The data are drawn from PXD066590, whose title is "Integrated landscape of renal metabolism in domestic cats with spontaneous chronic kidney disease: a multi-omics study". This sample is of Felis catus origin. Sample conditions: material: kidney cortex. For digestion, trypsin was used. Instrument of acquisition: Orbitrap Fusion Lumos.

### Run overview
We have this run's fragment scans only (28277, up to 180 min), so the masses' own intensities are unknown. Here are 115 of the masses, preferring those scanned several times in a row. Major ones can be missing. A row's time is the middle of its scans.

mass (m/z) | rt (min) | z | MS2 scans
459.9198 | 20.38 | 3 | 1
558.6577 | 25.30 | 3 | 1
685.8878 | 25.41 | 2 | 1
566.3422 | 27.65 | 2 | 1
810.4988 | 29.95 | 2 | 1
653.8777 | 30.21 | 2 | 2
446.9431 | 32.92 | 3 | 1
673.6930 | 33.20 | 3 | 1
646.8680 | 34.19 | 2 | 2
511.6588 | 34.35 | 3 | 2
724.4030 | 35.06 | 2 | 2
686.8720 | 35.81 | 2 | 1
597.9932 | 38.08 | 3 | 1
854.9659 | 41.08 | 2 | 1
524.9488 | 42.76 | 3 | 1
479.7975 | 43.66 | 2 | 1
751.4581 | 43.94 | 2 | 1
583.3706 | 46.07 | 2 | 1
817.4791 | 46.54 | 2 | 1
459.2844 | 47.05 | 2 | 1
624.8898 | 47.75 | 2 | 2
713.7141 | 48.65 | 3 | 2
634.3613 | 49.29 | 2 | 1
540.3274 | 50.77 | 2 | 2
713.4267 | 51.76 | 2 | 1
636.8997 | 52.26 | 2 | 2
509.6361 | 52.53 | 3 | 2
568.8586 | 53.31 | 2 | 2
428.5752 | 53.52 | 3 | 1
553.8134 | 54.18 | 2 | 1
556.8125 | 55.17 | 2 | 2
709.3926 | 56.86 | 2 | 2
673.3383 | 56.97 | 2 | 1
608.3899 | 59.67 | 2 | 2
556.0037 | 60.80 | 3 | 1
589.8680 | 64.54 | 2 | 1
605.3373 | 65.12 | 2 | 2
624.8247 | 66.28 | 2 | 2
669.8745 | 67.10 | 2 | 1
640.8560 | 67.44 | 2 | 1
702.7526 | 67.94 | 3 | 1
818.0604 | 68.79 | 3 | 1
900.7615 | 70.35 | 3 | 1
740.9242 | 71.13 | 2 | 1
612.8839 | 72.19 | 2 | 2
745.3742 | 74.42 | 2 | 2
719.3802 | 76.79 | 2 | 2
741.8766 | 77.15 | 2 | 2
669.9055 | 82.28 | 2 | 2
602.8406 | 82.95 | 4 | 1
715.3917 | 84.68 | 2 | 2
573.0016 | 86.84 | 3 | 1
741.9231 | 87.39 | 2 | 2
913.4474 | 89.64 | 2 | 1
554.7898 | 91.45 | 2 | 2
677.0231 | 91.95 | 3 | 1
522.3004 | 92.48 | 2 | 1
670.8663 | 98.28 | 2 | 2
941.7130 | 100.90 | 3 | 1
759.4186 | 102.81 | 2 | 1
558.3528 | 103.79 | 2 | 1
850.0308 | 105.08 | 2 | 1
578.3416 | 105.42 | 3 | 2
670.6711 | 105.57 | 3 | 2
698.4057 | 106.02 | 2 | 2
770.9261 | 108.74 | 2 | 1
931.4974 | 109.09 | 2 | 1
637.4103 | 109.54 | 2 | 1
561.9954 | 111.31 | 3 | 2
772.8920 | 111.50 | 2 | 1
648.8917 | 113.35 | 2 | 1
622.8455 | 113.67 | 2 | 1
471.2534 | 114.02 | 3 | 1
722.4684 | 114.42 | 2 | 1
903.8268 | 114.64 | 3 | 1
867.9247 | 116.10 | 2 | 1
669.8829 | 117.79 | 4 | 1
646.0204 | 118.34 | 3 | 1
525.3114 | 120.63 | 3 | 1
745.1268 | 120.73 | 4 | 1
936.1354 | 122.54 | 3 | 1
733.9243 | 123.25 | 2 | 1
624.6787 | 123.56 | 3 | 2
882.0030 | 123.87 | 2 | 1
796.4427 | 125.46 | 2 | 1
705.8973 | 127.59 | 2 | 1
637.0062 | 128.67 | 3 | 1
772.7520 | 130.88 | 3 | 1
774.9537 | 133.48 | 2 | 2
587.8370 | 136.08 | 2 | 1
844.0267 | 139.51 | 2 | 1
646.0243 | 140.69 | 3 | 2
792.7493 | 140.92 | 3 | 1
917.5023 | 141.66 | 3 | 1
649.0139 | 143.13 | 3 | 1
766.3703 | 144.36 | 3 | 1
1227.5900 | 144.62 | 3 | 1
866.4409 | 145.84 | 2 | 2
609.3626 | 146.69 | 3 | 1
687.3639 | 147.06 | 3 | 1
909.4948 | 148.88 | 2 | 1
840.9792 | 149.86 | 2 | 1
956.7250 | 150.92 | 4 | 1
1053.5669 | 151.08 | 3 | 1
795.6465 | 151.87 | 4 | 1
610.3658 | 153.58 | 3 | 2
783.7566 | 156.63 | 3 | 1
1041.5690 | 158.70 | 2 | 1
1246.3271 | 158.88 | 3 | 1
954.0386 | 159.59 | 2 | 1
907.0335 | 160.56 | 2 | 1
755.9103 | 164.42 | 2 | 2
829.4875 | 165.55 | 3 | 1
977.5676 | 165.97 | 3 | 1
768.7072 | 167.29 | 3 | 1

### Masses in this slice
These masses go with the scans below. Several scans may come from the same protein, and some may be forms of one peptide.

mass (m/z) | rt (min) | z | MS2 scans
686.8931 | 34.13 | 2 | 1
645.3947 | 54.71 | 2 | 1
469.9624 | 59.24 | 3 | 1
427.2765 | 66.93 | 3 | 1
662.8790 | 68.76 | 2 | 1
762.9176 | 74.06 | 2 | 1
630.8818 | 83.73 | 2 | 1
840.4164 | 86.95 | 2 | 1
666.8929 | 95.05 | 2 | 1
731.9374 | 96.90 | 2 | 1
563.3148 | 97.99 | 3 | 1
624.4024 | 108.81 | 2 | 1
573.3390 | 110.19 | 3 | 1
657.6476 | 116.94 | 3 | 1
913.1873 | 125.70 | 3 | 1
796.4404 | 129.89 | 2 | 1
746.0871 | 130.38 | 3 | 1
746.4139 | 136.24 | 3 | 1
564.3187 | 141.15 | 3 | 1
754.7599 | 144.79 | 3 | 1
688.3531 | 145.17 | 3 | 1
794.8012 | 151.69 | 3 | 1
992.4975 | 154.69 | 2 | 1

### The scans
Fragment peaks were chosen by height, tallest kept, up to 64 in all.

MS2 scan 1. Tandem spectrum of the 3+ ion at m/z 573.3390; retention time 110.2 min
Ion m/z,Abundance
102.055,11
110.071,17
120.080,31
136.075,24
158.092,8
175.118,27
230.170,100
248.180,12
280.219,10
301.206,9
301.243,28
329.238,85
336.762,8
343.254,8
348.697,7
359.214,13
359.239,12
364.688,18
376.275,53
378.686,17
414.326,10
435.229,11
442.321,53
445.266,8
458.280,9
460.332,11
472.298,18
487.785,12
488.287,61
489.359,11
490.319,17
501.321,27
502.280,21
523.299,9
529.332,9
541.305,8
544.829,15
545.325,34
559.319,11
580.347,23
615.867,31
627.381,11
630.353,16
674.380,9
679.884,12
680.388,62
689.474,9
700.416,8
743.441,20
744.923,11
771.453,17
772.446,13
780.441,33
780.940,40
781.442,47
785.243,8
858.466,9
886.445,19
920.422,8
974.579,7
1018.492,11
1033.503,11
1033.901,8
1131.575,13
Assigned peaks: [(175.118, "y1"), (359.239, "y3"), (488.287, "y4"), (559.319, "y5"), (630.353, "y6"), (743.441, "y7"), (858.466, "y8"), (1018.492, "y9"), (1131.575, "y10"), (544.829, "b5++"), (580.347, "b6++"), (615.867, "b7++"), (680.388, "b8++"), (772.446, "b10++"), (158.092, "y1-NH3"), (541.305, "y5-H2O"), (102.055, "Imm-E"), (230.170, "tag ion")]
Proposed sequence: (tmt)-K(tmt)IC(cam)DIAAELAR (confidence 99%)

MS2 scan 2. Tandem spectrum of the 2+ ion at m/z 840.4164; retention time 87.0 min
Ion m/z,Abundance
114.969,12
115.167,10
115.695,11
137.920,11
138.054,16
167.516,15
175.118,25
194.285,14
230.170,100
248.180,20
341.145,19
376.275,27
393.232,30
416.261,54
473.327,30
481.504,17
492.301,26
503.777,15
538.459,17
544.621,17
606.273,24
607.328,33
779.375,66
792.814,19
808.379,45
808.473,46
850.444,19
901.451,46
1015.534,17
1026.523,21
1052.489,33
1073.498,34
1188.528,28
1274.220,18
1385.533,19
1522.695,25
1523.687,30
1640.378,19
Assigned peaks: [(175.118, "y1"), (416.261, "y3"), (901.451, "y7"), (1073.498, "y9"), (1188.528, "y10"), (393.232, "b1"), (492.301, "b2"), (607.328, "b3"), (779.375, "b5"), (1052.489, "b7"), (341.145, "int. PDQ"), (230.170, "tag ion")]
Proposed sequence: (tmt)-YVDGDLC(cam)PDQIR (confidence 99%)

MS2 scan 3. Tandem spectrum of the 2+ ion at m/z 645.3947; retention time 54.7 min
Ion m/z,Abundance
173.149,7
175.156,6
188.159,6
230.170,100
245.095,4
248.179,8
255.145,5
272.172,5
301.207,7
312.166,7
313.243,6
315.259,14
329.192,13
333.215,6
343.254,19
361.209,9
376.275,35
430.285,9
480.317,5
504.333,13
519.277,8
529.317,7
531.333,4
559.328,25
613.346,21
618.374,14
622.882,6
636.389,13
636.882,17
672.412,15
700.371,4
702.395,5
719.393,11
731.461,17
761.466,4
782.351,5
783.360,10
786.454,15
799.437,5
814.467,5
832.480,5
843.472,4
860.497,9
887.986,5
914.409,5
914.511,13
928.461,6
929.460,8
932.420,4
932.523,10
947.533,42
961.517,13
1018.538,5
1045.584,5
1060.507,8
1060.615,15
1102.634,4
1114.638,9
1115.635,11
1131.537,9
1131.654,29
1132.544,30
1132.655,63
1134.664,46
Assigned peaks: [(376.275, "y1"), (504.333, "y2"), (618.374, "y3"), (731.461, "y4"), (860.497, "y5"), (947.533, "y6"), (343.254, "b1"), (430.285, "b2"), (559.328, "b3"), (672.412, "b4"), (786.454, "b5"), (914.511, "b6"), (843.472, "y5-NH3"), (315.259, "a1"), (531.333, "a3"), (636.389, "parent-H2O++"), (636.882, "parent-NH3++"), (230.170, "tag ion")]
Proposed sequence: (tmt)-LSELNQK(tmt) (confidence 99%)

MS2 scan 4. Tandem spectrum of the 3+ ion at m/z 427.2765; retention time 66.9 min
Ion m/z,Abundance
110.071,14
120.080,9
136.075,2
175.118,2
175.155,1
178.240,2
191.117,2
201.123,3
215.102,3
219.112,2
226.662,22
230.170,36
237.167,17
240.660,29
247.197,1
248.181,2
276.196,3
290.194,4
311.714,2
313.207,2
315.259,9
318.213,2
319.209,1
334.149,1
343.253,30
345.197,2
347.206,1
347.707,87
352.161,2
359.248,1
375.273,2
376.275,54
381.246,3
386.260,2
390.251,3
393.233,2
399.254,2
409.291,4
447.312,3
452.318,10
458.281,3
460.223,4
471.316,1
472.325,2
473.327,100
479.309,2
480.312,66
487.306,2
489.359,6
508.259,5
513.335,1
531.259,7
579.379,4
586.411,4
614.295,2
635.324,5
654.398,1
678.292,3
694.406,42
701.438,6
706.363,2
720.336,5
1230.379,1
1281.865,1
Assigned peaks: [(376.275, "y1"), (473.327, "y2"), (237.167, "y2++"), (586.411, "y3"), (701.438, "y4"), (343.253, "b1"), (480.312, "b2"), (240.660, "b2++"), (579.379, "b3"), (290.194, "b3++"), (694.406, "b4"), (347.707, "b4++"), (359.248, "y1-NH3"), (315.259, "a1"), (452.318, "a2"), (215.102, "int. VD"), (352.161, "int. HVD"), (110.071, "Imm-H"), (230.170, "tag ion")]
Proposed sequence: (tmt)-LHVDIPK(tmt) (confidence 99%)

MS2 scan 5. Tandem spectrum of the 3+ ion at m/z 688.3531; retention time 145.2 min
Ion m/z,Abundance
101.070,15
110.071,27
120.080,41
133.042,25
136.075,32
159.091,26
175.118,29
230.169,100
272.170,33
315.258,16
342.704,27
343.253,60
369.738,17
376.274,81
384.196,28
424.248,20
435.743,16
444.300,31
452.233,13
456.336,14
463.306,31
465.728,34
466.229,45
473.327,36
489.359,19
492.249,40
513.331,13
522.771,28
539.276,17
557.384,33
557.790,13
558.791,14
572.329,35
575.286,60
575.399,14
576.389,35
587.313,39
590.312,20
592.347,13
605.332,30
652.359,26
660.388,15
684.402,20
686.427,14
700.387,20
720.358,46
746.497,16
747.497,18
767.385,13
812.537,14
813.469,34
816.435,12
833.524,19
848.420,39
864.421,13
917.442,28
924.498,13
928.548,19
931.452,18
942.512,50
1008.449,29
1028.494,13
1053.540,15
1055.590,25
Assigned peaks: [(175.118, "y1"), (572.329, "y4"), (700.387, "y5"), (813.469, "y6"), (942.512, "y7"), (1055.590, "y8"), (492.249, "b2"), (605.332, "b3"), (720.358, "b4"), (848.420, "b5"), (1008.449, "b6"), (924.498, "y7-H2O"), (101.070, "Imm-Q"), (110.071, "Imm-H"), (120.080, "Imm-F"), (133.042, "Imm-C(cam)"), (230.169, "tag ion")]
Proposed sequence: (tmt)-MMLDQC(cam)LELQLFHR (confidence 99%)

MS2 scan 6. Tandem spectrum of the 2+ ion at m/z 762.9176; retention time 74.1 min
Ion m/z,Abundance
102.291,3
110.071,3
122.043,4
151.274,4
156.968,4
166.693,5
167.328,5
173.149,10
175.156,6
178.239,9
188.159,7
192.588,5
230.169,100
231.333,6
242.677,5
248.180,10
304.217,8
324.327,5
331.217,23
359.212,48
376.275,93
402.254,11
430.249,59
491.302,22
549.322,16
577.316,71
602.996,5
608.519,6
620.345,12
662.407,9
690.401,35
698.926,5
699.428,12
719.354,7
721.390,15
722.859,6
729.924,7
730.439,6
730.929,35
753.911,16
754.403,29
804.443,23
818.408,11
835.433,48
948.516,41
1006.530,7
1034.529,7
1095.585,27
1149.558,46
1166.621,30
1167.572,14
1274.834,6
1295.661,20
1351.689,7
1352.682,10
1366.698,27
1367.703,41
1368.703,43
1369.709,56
Assigned peaks: [(376.275, "y1"), (491.302, "y2"), (620.345, "y3"), (721.390, "y4"), (835.433, "y5"), (948.516, "y6"), (1095.585, "y7"), (1166.621, "y8"), (359.212, "b1"), (430.249, "b2"), (577.316, "b3"), (690.401, "b4"), (804.443, "b5"), (1034.529, "b7"), (1149.558, "b8"), (818.408, "y5-NH3"), (331.217, "a1"), (402.254, "a2"), (549.322, "a3"), (662.407, "a4"), (753.911, "parent-H2O++"), (754.403, "parent-NH3++"), (230.169, "tag ion")]
Proposed sequence: (tmt)-EAFLNTEDK(tmt) (confidence 99%)

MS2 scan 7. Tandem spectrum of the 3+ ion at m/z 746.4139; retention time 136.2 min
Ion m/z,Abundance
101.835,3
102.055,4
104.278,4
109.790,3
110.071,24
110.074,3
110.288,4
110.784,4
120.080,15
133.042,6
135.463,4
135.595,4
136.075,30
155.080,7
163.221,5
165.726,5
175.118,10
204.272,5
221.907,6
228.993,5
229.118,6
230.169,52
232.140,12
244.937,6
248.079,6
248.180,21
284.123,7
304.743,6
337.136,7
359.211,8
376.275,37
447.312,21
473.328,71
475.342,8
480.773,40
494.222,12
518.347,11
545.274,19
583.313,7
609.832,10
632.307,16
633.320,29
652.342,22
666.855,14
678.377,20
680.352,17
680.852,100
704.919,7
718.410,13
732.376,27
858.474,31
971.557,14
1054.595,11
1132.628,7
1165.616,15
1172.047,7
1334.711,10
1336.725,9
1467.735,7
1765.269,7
Assigned peaks: [(376.275, "y1"), (447.312, "y2"), (518.347, "y3"), (678.377, "y4"), (1165.616, "y9"), (583.313, "y9++"), (359.211, "b1"), (545.274, "b3"), (632.307, "b4"), (858.474, "b6"), (971.557, "b7"), (1054.595, "b8-H2O"), (102.055, "Imm-E"), (133.042, "Imm-C(cam)"), (136.075, "Imm-Y"), (230.169, "tag ion")]
Proposed sequence: (tmt)-EAN(deam)SIIITPGYGLC(cam)AAK(tmt) (confidence 98%)

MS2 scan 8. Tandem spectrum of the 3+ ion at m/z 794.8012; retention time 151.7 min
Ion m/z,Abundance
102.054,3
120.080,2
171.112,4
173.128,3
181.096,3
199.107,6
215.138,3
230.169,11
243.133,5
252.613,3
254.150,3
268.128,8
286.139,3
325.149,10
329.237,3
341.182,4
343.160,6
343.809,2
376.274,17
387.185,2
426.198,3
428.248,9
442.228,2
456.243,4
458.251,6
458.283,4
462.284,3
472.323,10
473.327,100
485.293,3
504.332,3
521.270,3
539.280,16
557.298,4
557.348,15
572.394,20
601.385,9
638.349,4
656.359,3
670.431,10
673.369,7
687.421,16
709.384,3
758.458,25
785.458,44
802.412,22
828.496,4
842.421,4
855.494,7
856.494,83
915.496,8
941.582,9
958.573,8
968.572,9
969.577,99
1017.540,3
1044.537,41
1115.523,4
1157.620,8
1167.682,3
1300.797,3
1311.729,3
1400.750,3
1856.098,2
Assigned peaks: [(376.274, "y1"), (473.327, "y2"), (572.394, "y3"), (687.421, "y4"), (758.458, "y5"), (958.573, "y7"), (329.237, "b1"), (458.283, "b2"), (557.348, "b3"), (670.431, "b4"), (785.458, "b5"), (856.494, "b6"), (969.577, "b7"), (1167.682, "b9"), (1311.729, "b11"), (828.496, "a6"), (941.582, "a7"), (171.112, "int. GL"), (181.096, "int. PT-H2O"), (199.107, "int. PT"), (215.138, "int. LT"), (268.128, "int. PTS-H2O"), (286.139, "int. PTS"), (343.160, "int. PTSG"), (387.185, "int. TVAD"), (456.243, "int. PTSGL"), (102.054, "Imm-E"), (230.169, "tag ion")]
Proposed sequence: (tmt)-VEVLDAIPTSGLTVADVPK(tmt) (confidence 99%)

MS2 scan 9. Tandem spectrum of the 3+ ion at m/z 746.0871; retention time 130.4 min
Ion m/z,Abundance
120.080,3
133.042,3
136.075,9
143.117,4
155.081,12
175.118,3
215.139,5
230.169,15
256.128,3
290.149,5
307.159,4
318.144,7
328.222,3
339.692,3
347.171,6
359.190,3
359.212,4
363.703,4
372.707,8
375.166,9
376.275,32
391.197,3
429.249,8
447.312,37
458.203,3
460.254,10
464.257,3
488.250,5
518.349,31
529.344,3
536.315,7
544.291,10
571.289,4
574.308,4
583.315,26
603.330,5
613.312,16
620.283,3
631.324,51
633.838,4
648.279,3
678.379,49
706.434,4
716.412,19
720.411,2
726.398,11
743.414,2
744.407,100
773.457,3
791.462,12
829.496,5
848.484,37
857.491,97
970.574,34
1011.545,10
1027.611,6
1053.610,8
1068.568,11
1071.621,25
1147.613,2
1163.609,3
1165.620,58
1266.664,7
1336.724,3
Relative to scan 7, the neutral mass is about 0.98 Da lighter. Shared peaks include that scan's b1, y1, y2, y3, y4, y9 and y9++. Shifted by that mass: that scan's b3 to 544.291, b4 to 631.324, b6 to 857.491, b7 to 970.574.
Assigned peaks: [(376.275, "y1"), (447.312, "y2"), (518.349, "y3"), (678.379, "y4"), (339.692, "y4++"), (791.462, "y5"), (848.484, "y6"), (1011.545, "y7"), (1068.568, "y8"), (1165.620, "y9"), (583.315, "y9++"), (1266.664, "y10"), (633.838, "y10++"), (359.212, "b1"), (544.291, "b3"), (631.324, "b4"), (744.407, "b5"), (857.491, "b6"), (970.574, "b7"), (1071.621, "b8"), (613.312, "b4-H2O"), (726.398, "b5-H2O"), (1053.610, "b8-H2O"), (603.330, "a4"), (716.412, "a5"), (829.496, "a6"), (155.081, "int. PG"), (215.139, "int. IT"), (256.128, "int. TPG"), (318.144, "int. PGY"), (328.222, "int. IIT"), (375.166, "int. PGYG"), (391.197, "int. GYGL"), (488.250, "int. PGYGL"), (648.279, "int. PGYGLC(cam)"), (133.042, "Imm-C(cam)"), (136.075, "Imm-Y"), (230.169, "tag ion")]
Proposed sequence: (tmt)-EANSIIITPGYGLC(cam)AAK(tmt) (confidence 99%)

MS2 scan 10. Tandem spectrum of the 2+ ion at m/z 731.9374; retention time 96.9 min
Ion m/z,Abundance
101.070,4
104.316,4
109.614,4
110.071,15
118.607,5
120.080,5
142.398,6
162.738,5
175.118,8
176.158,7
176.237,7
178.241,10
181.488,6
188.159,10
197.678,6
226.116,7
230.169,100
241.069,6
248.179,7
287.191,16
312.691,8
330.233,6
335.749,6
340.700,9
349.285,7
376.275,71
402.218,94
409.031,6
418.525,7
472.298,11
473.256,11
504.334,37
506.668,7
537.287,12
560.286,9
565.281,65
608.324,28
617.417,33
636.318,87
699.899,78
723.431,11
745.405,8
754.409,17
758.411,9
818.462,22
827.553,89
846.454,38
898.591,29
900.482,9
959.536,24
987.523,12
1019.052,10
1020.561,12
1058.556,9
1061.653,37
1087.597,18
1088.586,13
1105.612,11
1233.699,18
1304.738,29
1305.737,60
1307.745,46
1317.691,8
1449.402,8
Assigned peaks: [(376.275, "y1"), (504.334, "y2"), (617.417, "y3"), (827.553, "y5"), (898.591, "y6"), (1061.653, "y7"), (287.191, "b1"), (402.218, "b2"), (565.281, "b3"), (636.318, "b4"), (846.454, "b6"), (959.536, "b7"), (1087.597, "b8"), (537.287, "a3"), (608.324, "a4"), (818.462, "a6"), (101.070, "Imm-Q"), (230.169, "tag ion")]
Proposed sequence: (tmt)-GDYAPILQK(tmt) (confidence 99%)

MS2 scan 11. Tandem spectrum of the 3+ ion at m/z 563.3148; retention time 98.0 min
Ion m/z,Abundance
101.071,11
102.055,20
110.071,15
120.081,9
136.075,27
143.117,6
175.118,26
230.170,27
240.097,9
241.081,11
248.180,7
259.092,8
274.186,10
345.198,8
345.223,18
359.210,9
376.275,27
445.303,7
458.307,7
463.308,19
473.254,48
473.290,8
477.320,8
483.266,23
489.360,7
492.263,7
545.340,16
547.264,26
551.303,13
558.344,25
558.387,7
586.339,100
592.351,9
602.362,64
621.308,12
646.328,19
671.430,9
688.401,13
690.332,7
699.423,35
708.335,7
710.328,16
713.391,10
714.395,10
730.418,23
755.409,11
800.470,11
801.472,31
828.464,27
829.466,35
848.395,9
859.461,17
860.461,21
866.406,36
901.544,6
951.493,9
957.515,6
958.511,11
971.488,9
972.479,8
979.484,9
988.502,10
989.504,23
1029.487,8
Assigned peaks: [(175.118, "y1"), (274.186, "y2"), (345.223, "y3"), (458.307, "y4"), (545.340, "y5"), (602.362, "y6"), (730.418, "y7"), (859.461, "y8"), (988.502, "y9"), (551.303, "y10++"), (359.210, "b1"), (473.254, "b2"), (586.339, "b3"), (699.423, "b4"), (828.464, "b5"), (957.515, "b6"), (713.391, "y7-NH3"), (558.344, "a3"), (671.430, "a4"), (800.470, "a5"), (241.081, "int. EE-H2O"), (259.092, "int. EE"), (101.071, "Imm-Q"), (102.055, "Imm-E"), (230.170, "tag ion"), (714.395, "y7-NH3 isotope"), (801.472, "a5 isotope"), (829.466, "b5 isotope"), (860.461, "y8 isotope"), (958.511, "b6 isotope"), (989.504, "y9 isotope")]
Proposed sequence: (tmt)-ENLLEEQGSIAVR as its M+1 isotope (confidence 99%)

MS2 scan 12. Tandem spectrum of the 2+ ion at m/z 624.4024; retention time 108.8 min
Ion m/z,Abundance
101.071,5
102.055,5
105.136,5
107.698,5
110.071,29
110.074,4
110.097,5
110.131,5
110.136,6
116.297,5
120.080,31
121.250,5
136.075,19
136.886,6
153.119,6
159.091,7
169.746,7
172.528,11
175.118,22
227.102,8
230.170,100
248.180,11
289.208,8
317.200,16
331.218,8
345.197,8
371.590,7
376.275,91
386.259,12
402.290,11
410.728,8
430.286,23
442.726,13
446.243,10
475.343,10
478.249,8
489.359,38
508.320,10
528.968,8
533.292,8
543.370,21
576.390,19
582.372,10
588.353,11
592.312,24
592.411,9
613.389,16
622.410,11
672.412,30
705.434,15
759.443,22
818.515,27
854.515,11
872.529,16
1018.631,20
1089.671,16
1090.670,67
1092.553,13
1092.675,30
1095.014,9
Assigned peaks: [(376.275, "y1"), (489.359, "y2"), (576.390, "y3"), (705.434, "y4"), (818.515, "y5"), (317.200, "b1"), (430.286, "b2"), (543.370, "b3"), (672.412, "b4"), (759.443, "b5"), (872.529, "b6"), (854.515, "b6-H2O"), (289.208, "a1"), (402.290, "a2"), (102.055, "Imm-E"), (230.170, "tag ion")]
Proposed sequence: (tmt)-SLLESIK(tmt) (confidence 85%)

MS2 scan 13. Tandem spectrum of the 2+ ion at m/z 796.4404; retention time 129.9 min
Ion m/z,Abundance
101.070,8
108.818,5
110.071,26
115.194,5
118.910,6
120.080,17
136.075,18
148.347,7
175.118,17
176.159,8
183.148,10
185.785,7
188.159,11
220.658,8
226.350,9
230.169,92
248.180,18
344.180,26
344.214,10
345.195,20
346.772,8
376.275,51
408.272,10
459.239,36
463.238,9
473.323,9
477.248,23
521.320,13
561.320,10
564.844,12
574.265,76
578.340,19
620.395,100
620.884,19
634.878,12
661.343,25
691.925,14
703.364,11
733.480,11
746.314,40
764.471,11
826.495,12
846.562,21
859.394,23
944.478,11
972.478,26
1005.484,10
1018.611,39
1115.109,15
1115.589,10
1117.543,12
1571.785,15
Assigned peaks: [(376.275, "y1"), (620.395, "y3"), (733.480, "y4"), (846.562, "y5"), (1018.611, "y7"), (344.214, "b1"), (459.239, "b2"), (574.265, "b3"), (746.314, "b5"), (859.394, "b6"), (972.478, "b7"), (120.080, "Imm-F"), (230.169, "tag ion")]
Proposed sequence: (tmt)-NDN(deam)GDLLPFK(tmt) (confidence 99%)

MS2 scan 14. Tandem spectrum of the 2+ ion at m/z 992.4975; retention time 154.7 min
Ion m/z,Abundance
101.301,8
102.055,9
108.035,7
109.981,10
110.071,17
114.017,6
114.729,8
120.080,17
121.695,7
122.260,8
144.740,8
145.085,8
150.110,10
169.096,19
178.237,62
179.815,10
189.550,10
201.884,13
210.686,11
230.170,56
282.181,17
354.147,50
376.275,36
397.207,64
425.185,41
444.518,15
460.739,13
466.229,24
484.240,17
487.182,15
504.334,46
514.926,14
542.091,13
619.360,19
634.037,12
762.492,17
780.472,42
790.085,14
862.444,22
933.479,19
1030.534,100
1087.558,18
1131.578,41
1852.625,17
Assigned peaks: nothing assigned
Proposed sequence: no peptide assigned

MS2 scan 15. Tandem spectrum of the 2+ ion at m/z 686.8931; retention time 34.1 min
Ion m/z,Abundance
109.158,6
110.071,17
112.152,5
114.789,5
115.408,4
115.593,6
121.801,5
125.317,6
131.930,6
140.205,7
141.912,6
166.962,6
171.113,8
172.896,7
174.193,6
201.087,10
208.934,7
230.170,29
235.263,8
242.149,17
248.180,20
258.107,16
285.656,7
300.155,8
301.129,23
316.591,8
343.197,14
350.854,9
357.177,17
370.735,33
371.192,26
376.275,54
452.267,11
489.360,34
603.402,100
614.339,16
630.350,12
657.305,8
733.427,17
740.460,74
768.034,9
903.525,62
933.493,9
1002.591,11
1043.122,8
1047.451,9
Assigned peaks: nothing assigned
Proposed sequence: no reliable match

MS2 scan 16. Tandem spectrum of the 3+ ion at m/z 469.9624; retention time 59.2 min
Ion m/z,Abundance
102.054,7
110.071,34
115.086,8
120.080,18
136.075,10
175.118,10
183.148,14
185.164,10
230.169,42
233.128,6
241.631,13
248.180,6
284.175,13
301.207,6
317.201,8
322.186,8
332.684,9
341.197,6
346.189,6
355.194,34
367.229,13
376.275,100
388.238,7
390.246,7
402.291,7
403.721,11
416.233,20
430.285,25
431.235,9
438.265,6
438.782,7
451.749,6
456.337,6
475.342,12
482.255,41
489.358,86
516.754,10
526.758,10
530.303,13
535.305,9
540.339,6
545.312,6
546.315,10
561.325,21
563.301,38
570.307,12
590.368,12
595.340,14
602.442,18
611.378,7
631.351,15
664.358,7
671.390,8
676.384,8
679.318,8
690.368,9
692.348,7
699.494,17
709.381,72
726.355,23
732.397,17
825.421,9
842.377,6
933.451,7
Assigned peaks: [(376.275, "y1"), (489.358, "y2"), (602.442, "y3"), (699.494, "y4"), (367.229, "b1"), (482.255, "b2"), (241.631, "b2++"), (595.340, "b3"), (709.381, "b4"), (355.194, "b4++"), (403.721, "b5++"), (692.348, "b4-NH3"), (346.189, "b4-H2O++"), (451.749, "b6-NH3++"), (110.071, "Imm-H"), (230.169, "tag ion")]
Proposed sequence: (tmt)-HDLNPLIK(tmt) (confidence 99%)

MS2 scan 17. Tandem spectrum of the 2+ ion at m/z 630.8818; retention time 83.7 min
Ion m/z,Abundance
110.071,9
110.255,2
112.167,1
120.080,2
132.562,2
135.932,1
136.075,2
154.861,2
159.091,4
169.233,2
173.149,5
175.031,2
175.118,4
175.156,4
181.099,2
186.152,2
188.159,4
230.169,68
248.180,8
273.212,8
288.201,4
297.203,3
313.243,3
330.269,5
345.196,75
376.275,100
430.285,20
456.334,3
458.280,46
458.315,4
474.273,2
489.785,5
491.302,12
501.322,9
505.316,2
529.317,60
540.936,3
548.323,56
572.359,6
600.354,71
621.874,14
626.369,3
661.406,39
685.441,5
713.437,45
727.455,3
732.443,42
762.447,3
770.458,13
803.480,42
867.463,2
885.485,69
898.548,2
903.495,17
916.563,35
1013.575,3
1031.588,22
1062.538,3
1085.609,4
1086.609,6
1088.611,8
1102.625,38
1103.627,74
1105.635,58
Assigned peaks: [(376.275, "y1"), (491.302, "y2"), (548.323, "y3"), (661.406, "y4"), (732.443, "y5"), (803.480, "y6"), (916.563, "y7"), (345.196, "b1"), (458.280, "b2"), (529.317, "b3"), (600.354, "b4"), (713.437, "b5"), (770.458, "b6"), (885.485, "b7"), (474.273, "y2-NH3"), (898.548, "y7-H2O"), (430.285, "a2"), (501.322, "a3"), (572.359, "a4"), (685.441, "a5"), (621.874, "parent-H2O++"), (230.169, "tag ion")]
Proposed sequence: (tmt)-DLAALGDK(tmt) (confidence 99%)

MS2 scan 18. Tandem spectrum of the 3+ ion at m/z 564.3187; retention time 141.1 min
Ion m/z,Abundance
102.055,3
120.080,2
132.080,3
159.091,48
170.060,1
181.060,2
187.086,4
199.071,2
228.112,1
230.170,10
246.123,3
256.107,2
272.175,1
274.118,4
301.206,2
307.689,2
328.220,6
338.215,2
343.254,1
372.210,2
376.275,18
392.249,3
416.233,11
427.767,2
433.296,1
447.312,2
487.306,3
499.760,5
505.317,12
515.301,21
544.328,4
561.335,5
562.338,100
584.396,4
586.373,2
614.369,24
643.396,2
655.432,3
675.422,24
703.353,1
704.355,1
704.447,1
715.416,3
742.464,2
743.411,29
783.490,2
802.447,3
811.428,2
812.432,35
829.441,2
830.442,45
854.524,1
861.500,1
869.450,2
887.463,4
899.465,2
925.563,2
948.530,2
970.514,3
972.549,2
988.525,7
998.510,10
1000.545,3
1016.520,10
Assigned peaks: [(376.275, "y1"), (505.317, "y2"), (562.338, "y3"), (675.422, "y4"), (338.215, "y4++"), (861.500, "y5"), (948.530, "y6"), (301.206, "b1"), (416.233, "b2"), (515.301, "b3"), (614.369, "b4"), (743.411, "b5"), (830.442, "b6"), (1016.520, "b7"), (544.328, "y3-H2O"), (812.432, "b6-H2O"), (998.510, "b7-H2O"), (487.306, "a3"), (586.373, "a4"), (715.416, "a5"), (802.447, "a6"), (988.525, "a7"), (246.123, "int. SW-CO"), (256.107, "int. SW-H2O"), (274.118, "int. SW"), (102.055, "Imm-E"), (159.091, "Imm-W"), (230.170, "tag ion")]
Proposed sequence: (tmt)-ADVVESWIGEK(tmt) (confidence 99%)

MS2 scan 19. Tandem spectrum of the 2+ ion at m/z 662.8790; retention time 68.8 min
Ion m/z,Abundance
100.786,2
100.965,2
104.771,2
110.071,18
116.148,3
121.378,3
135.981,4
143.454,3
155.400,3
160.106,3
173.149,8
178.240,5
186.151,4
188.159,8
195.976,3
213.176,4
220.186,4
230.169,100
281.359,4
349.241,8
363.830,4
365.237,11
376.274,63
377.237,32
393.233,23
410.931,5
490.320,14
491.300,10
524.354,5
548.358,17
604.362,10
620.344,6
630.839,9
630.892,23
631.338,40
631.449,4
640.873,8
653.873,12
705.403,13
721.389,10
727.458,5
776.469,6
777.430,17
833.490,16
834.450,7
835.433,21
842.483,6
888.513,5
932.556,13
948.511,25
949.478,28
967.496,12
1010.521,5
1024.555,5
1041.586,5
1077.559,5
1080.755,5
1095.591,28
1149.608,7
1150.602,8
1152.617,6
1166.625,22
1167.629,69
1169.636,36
Relative to scan 6, the neutral mass is about 200.08 Da lighter. Shared peaks include scan 6's y1, y2, y3, y4, y5 and y6. Moved by the same mass: scan 6's b3 to 377.237 (b1 here), b4 to 490.320 (b2 here), b5 to 604.362 (b3 here), b7 to 834.450 (b5 here), b8 to 949.478 (b6 here).
Assigned peaks: [(376.274, "y1"), (491.300, "y2"), (620.344, "y3"), (721.389, "y4"), (835.433, "y5"), (948.511, "y6"), (377.237, "b1"), (490.320, "b2"), (604.362, "b3"), (705.403, "b4"), (834.450, "b5"), (949.478, "b6"), (349.241, "a1"), (653.873, "parent-H2O++"), (230.169, "tag ion")]
Proposed sequence: (tmt)-FLNTEDK(tmt) (confidence 99%)

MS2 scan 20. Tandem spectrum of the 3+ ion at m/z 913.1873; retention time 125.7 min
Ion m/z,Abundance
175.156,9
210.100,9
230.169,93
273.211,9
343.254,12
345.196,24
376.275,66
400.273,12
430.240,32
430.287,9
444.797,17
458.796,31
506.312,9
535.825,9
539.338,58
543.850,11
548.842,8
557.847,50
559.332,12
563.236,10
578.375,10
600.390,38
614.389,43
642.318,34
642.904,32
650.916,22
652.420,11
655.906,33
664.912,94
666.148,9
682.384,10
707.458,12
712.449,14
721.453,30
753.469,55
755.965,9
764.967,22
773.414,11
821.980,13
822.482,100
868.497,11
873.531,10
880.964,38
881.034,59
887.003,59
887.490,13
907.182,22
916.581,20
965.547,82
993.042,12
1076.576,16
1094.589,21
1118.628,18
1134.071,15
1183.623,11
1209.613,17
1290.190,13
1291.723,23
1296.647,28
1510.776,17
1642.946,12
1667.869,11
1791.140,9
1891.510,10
Assigned peaks: [(376.275, "y1"), (539.338, "y2"), (652.420, "y3"), (753.469, "y4"), (868.497, "y5"), (965.547, "y6"), (1094.589, "y7"), (1209.613, "y8"), (1296.647, "y9"), (1510.776, "y11"), (345.196, "b1"), (559.332, "b3"), (916.581, "b4"), (458.796, "b4++"), (557.847, "b6++"), (614.389, "b7++"), (664.912, "b8++"), (721.453, "b9++"), (764.967, "b10++"), (822.482, "b11++"), (887.003, "b12++"), (993.042, "b14++"), (1076.576, "y7-H2O"), (548.842, "b6-H2O++"), (655.906, "b8-H2O++"), (712.449, "b9-H2O++"), (755.965, "b10-H2O++"), (430.287, "a2"), (907.182, "parent-H2O+++"), (230.169, "tag ion")]
Proposed sequence: (tmt)-DLTK(tmt)PTITISDEPDTLYK(tmt) (confidence 99%)

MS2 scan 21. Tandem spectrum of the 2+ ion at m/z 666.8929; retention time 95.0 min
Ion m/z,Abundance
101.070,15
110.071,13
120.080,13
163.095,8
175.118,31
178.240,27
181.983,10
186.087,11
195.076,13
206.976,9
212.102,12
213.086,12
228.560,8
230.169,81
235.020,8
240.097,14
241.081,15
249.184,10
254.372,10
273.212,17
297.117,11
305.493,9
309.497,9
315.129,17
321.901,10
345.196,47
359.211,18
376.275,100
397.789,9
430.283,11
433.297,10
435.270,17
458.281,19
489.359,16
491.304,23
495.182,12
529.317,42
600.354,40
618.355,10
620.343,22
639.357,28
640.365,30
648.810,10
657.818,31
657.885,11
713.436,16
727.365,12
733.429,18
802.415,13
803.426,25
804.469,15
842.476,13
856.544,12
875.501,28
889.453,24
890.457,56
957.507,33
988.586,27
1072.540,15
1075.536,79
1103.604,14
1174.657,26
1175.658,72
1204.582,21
Assigned peaks: [(376.275, "y1"), (491.304, "y2"), (620.343, "y3"), (733.429, "y4"), (804.469, "y5"), (875.501, "y6"), (988.586, "y7"), (345.196, "b1"), (458.281, "b2"), (529.317, "b3"), (600.354, "b4"), (713.436, "b5"), (842.476, "b6"), (957.507, "b7"), (430.283, "a2"), (657.885, "parent-H2O++"), (230.169, "tag ion")]
Proposed sequence: (tmt)-DLAALEDK(tmt) (confidence 99%)

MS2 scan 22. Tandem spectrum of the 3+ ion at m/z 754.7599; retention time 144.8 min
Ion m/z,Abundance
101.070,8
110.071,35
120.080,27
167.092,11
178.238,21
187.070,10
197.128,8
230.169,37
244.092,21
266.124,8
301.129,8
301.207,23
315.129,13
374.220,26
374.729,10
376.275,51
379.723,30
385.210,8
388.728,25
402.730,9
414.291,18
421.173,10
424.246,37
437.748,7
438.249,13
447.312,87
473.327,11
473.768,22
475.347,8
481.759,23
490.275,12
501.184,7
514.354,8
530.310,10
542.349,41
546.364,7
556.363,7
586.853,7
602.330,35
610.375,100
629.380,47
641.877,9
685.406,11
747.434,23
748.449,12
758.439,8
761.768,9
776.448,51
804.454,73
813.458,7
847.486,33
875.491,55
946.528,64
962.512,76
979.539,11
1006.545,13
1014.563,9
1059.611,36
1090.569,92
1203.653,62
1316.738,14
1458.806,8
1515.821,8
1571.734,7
Assigned peaks: [(376.275, "y1"), (447.312, "y2"), (610.375, "y3"), (747.434, "y4"), (374.220, "y4++"), (804.454, "y5"), (402.730, "y5++"), (875.491, "y6"), (438.249, "y6++"), (946.528, "y7"), (473.768, "y7++"), (1059.611, "y8"), (530.310, "y8++"), (586.853, "y9++"), (301.207, "b1"), (414.291, "b2"), (542.349, "b3"), (629.380, "b4"), (776.448, "b5"), (847.486, "b6"), (962.512, "b7"), (1090.569, "b8"), (1203.653, "b9"), (1316.738, "b10"), (1458.806, "b12"), (1515.821, "b13"), (758.439, "b5-H2O"), (514.354, "a3"), (748.449, "a5"), (187.070, "int. AD"), (244.092, "int. DQ"), (266.124, "int. AGH"), (301.129, "int. HY"), (315.129, "int. ADQ"), (421.173, "int. SFAD"), (101.070, "Imm-Q"), (110.071, "Imm-H"), (120.080, "Imm-F"), (230.169, "tag ion")]
Proposed sequence: (tmt)-ALQSFADQLIAAGHYAK(tmt) (confidence 99%)

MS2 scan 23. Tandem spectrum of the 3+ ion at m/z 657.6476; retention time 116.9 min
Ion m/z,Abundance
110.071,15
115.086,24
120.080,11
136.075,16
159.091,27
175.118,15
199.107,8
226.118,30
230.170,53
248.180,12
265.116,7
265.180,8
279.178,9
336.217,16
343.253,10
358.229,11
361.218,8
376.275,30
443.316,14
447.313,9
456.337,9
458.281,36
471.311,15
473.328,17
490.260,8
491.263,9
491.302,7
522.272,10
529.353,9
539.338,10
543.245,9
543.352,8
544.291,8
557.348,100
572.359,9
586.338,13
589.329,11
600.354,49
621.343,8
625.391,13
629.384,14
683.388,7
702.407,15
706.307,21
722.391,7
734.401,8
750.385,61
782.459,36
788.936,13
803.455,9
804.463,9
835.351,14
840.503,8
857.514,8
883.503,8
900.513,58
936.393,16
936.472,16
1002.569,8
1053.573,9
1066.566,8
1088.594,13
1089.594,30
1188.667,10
Assigned peaks: [(175.118, "y1"), (543.245, "y4"), (706.307, "y5"), (835.351, "y6"), (936.393, "y7"), (522.272, "b2"), (621.343, "b3"), (750.385, "b4"), (936.472, "b5"), (722.391, "a4"), (110.071, "Imm-H"), (136.075, "Imm-Y"), (159.091, "Imm-W"), (230.170, "tag ion")]
Proposed sequence: (tmt)-YEVEWVTEYAC(cam)HR (confidence 99%)

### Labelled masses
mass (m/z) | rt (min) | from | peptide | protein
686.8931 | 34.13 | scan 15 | no label | -
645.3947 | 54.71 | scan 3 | (tmt)-LSELNQK(tmt) | SPTAN1
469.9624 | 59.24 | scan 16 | (tmt)-HDLNPLIK(tmt) | IGF2R
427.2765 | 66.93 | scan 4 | (tmt)-LHVDIPK(tmt) | MRPS10
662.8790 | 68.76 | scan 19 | (tmt)-FLNTEDK(tmt) | SPTAN1
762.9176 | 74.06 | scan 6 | (tmt)-EAFLNTEDK(tmt) | SPTAN1
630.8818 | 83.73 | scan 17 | (tmt)-DLAALGDK(tmt) | SPTAN1
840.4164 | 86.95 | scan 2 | (tmt)-YVDGDLC(cam)PDQIR | IGF2R
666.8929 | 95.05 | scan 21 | (tmt)-DLAALEDK(tmt) | SPTAN1
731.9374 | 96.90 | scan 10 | (tmt)-GDYAPILQK(tmt) | P3H1
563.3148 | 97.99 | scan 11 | (tmt)-ENLLEEQGSIAVR as its M+1 isotope | SPTAN1
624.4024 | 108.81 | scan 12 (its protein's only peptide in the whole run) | (tmt)-SLLESIK(tmt) | MTPAP (rests on one peptide)
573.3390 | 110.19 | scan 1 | (tmt)-K(tmt)IC(cam)DIAAELAR | IPO5
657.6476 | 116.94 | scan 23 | (tmt)-YEVEWVTEYAC(cam)HR | IGF2R
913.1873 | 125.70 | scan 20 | (tmt)-DLTK(tmt)PTITISDEPDTLYK(tmt) | MRPS10
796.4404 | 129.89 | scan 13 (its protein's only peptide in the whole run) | (tmt)-NDN(deam)GDLLPFK(tmt) | AGPAT2 (rests on one peptide)
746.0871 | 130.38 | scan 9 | (tmt)-EANSIIITPGYGLC(cam)AAK(tmt) | NNT
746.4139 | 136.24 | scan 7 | (tmt)-EAN(deam)SIIITPGYGLC(cam)AAK(tmt) | NNT
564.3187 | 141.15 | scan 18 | (tmt)-ADVVESWIGEK(tmt) | SPTAN1
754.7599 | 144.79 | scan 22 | (tmt)-ALQSFADQLIAAGHYAK(tmt) | SPTAN1
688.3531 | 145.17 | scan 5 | (tmt)-MMLDQC(cam)LELQLFHR | SPTAN1
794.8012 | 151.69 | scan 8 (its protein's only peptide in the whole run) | (tmt)-VEVLDAIPTSGLTVADVPK(tmt) | AGPAT2 (rests on one peptide)
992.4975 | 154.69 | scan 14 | no label | -

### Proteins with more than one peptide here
- Scans 2, 16 and 23: 3 peptides of Insulin like growth factor 2 receptor (IGF2R, A0ABI7ZK70). These scans cover residues 185-192, 309-321 and 1459-1470 of its 2587 residues.
- Scans 3, 5, 6, 11, 17, 18, 19, 21 and 22: 9 peptides of Spectrin alpha, non-erythrocytic 1 (SPTAN1, A0ABI8AFX9). These scans cover residues 303-310, 865-871, 1033-1045, 1281-1288, 1439-1452, 1465-1473, 1503-1519 and 1985-1995 of its 2472 residues.
- Scans 4 and 20: 2 peptides of Small ribosomal subunit protein uS10m (MRPS10, A0ABI7Z000). These scans cover residues 50-74 of its 201 residues.
- Scans 8 and 13: 2 peptides of 1-acylglycerol-3-phosphate O-acyltransferase (AGPAT2, A0ABI8A931). These scans cover residues 225-234 and 323-341 of its 376 residues.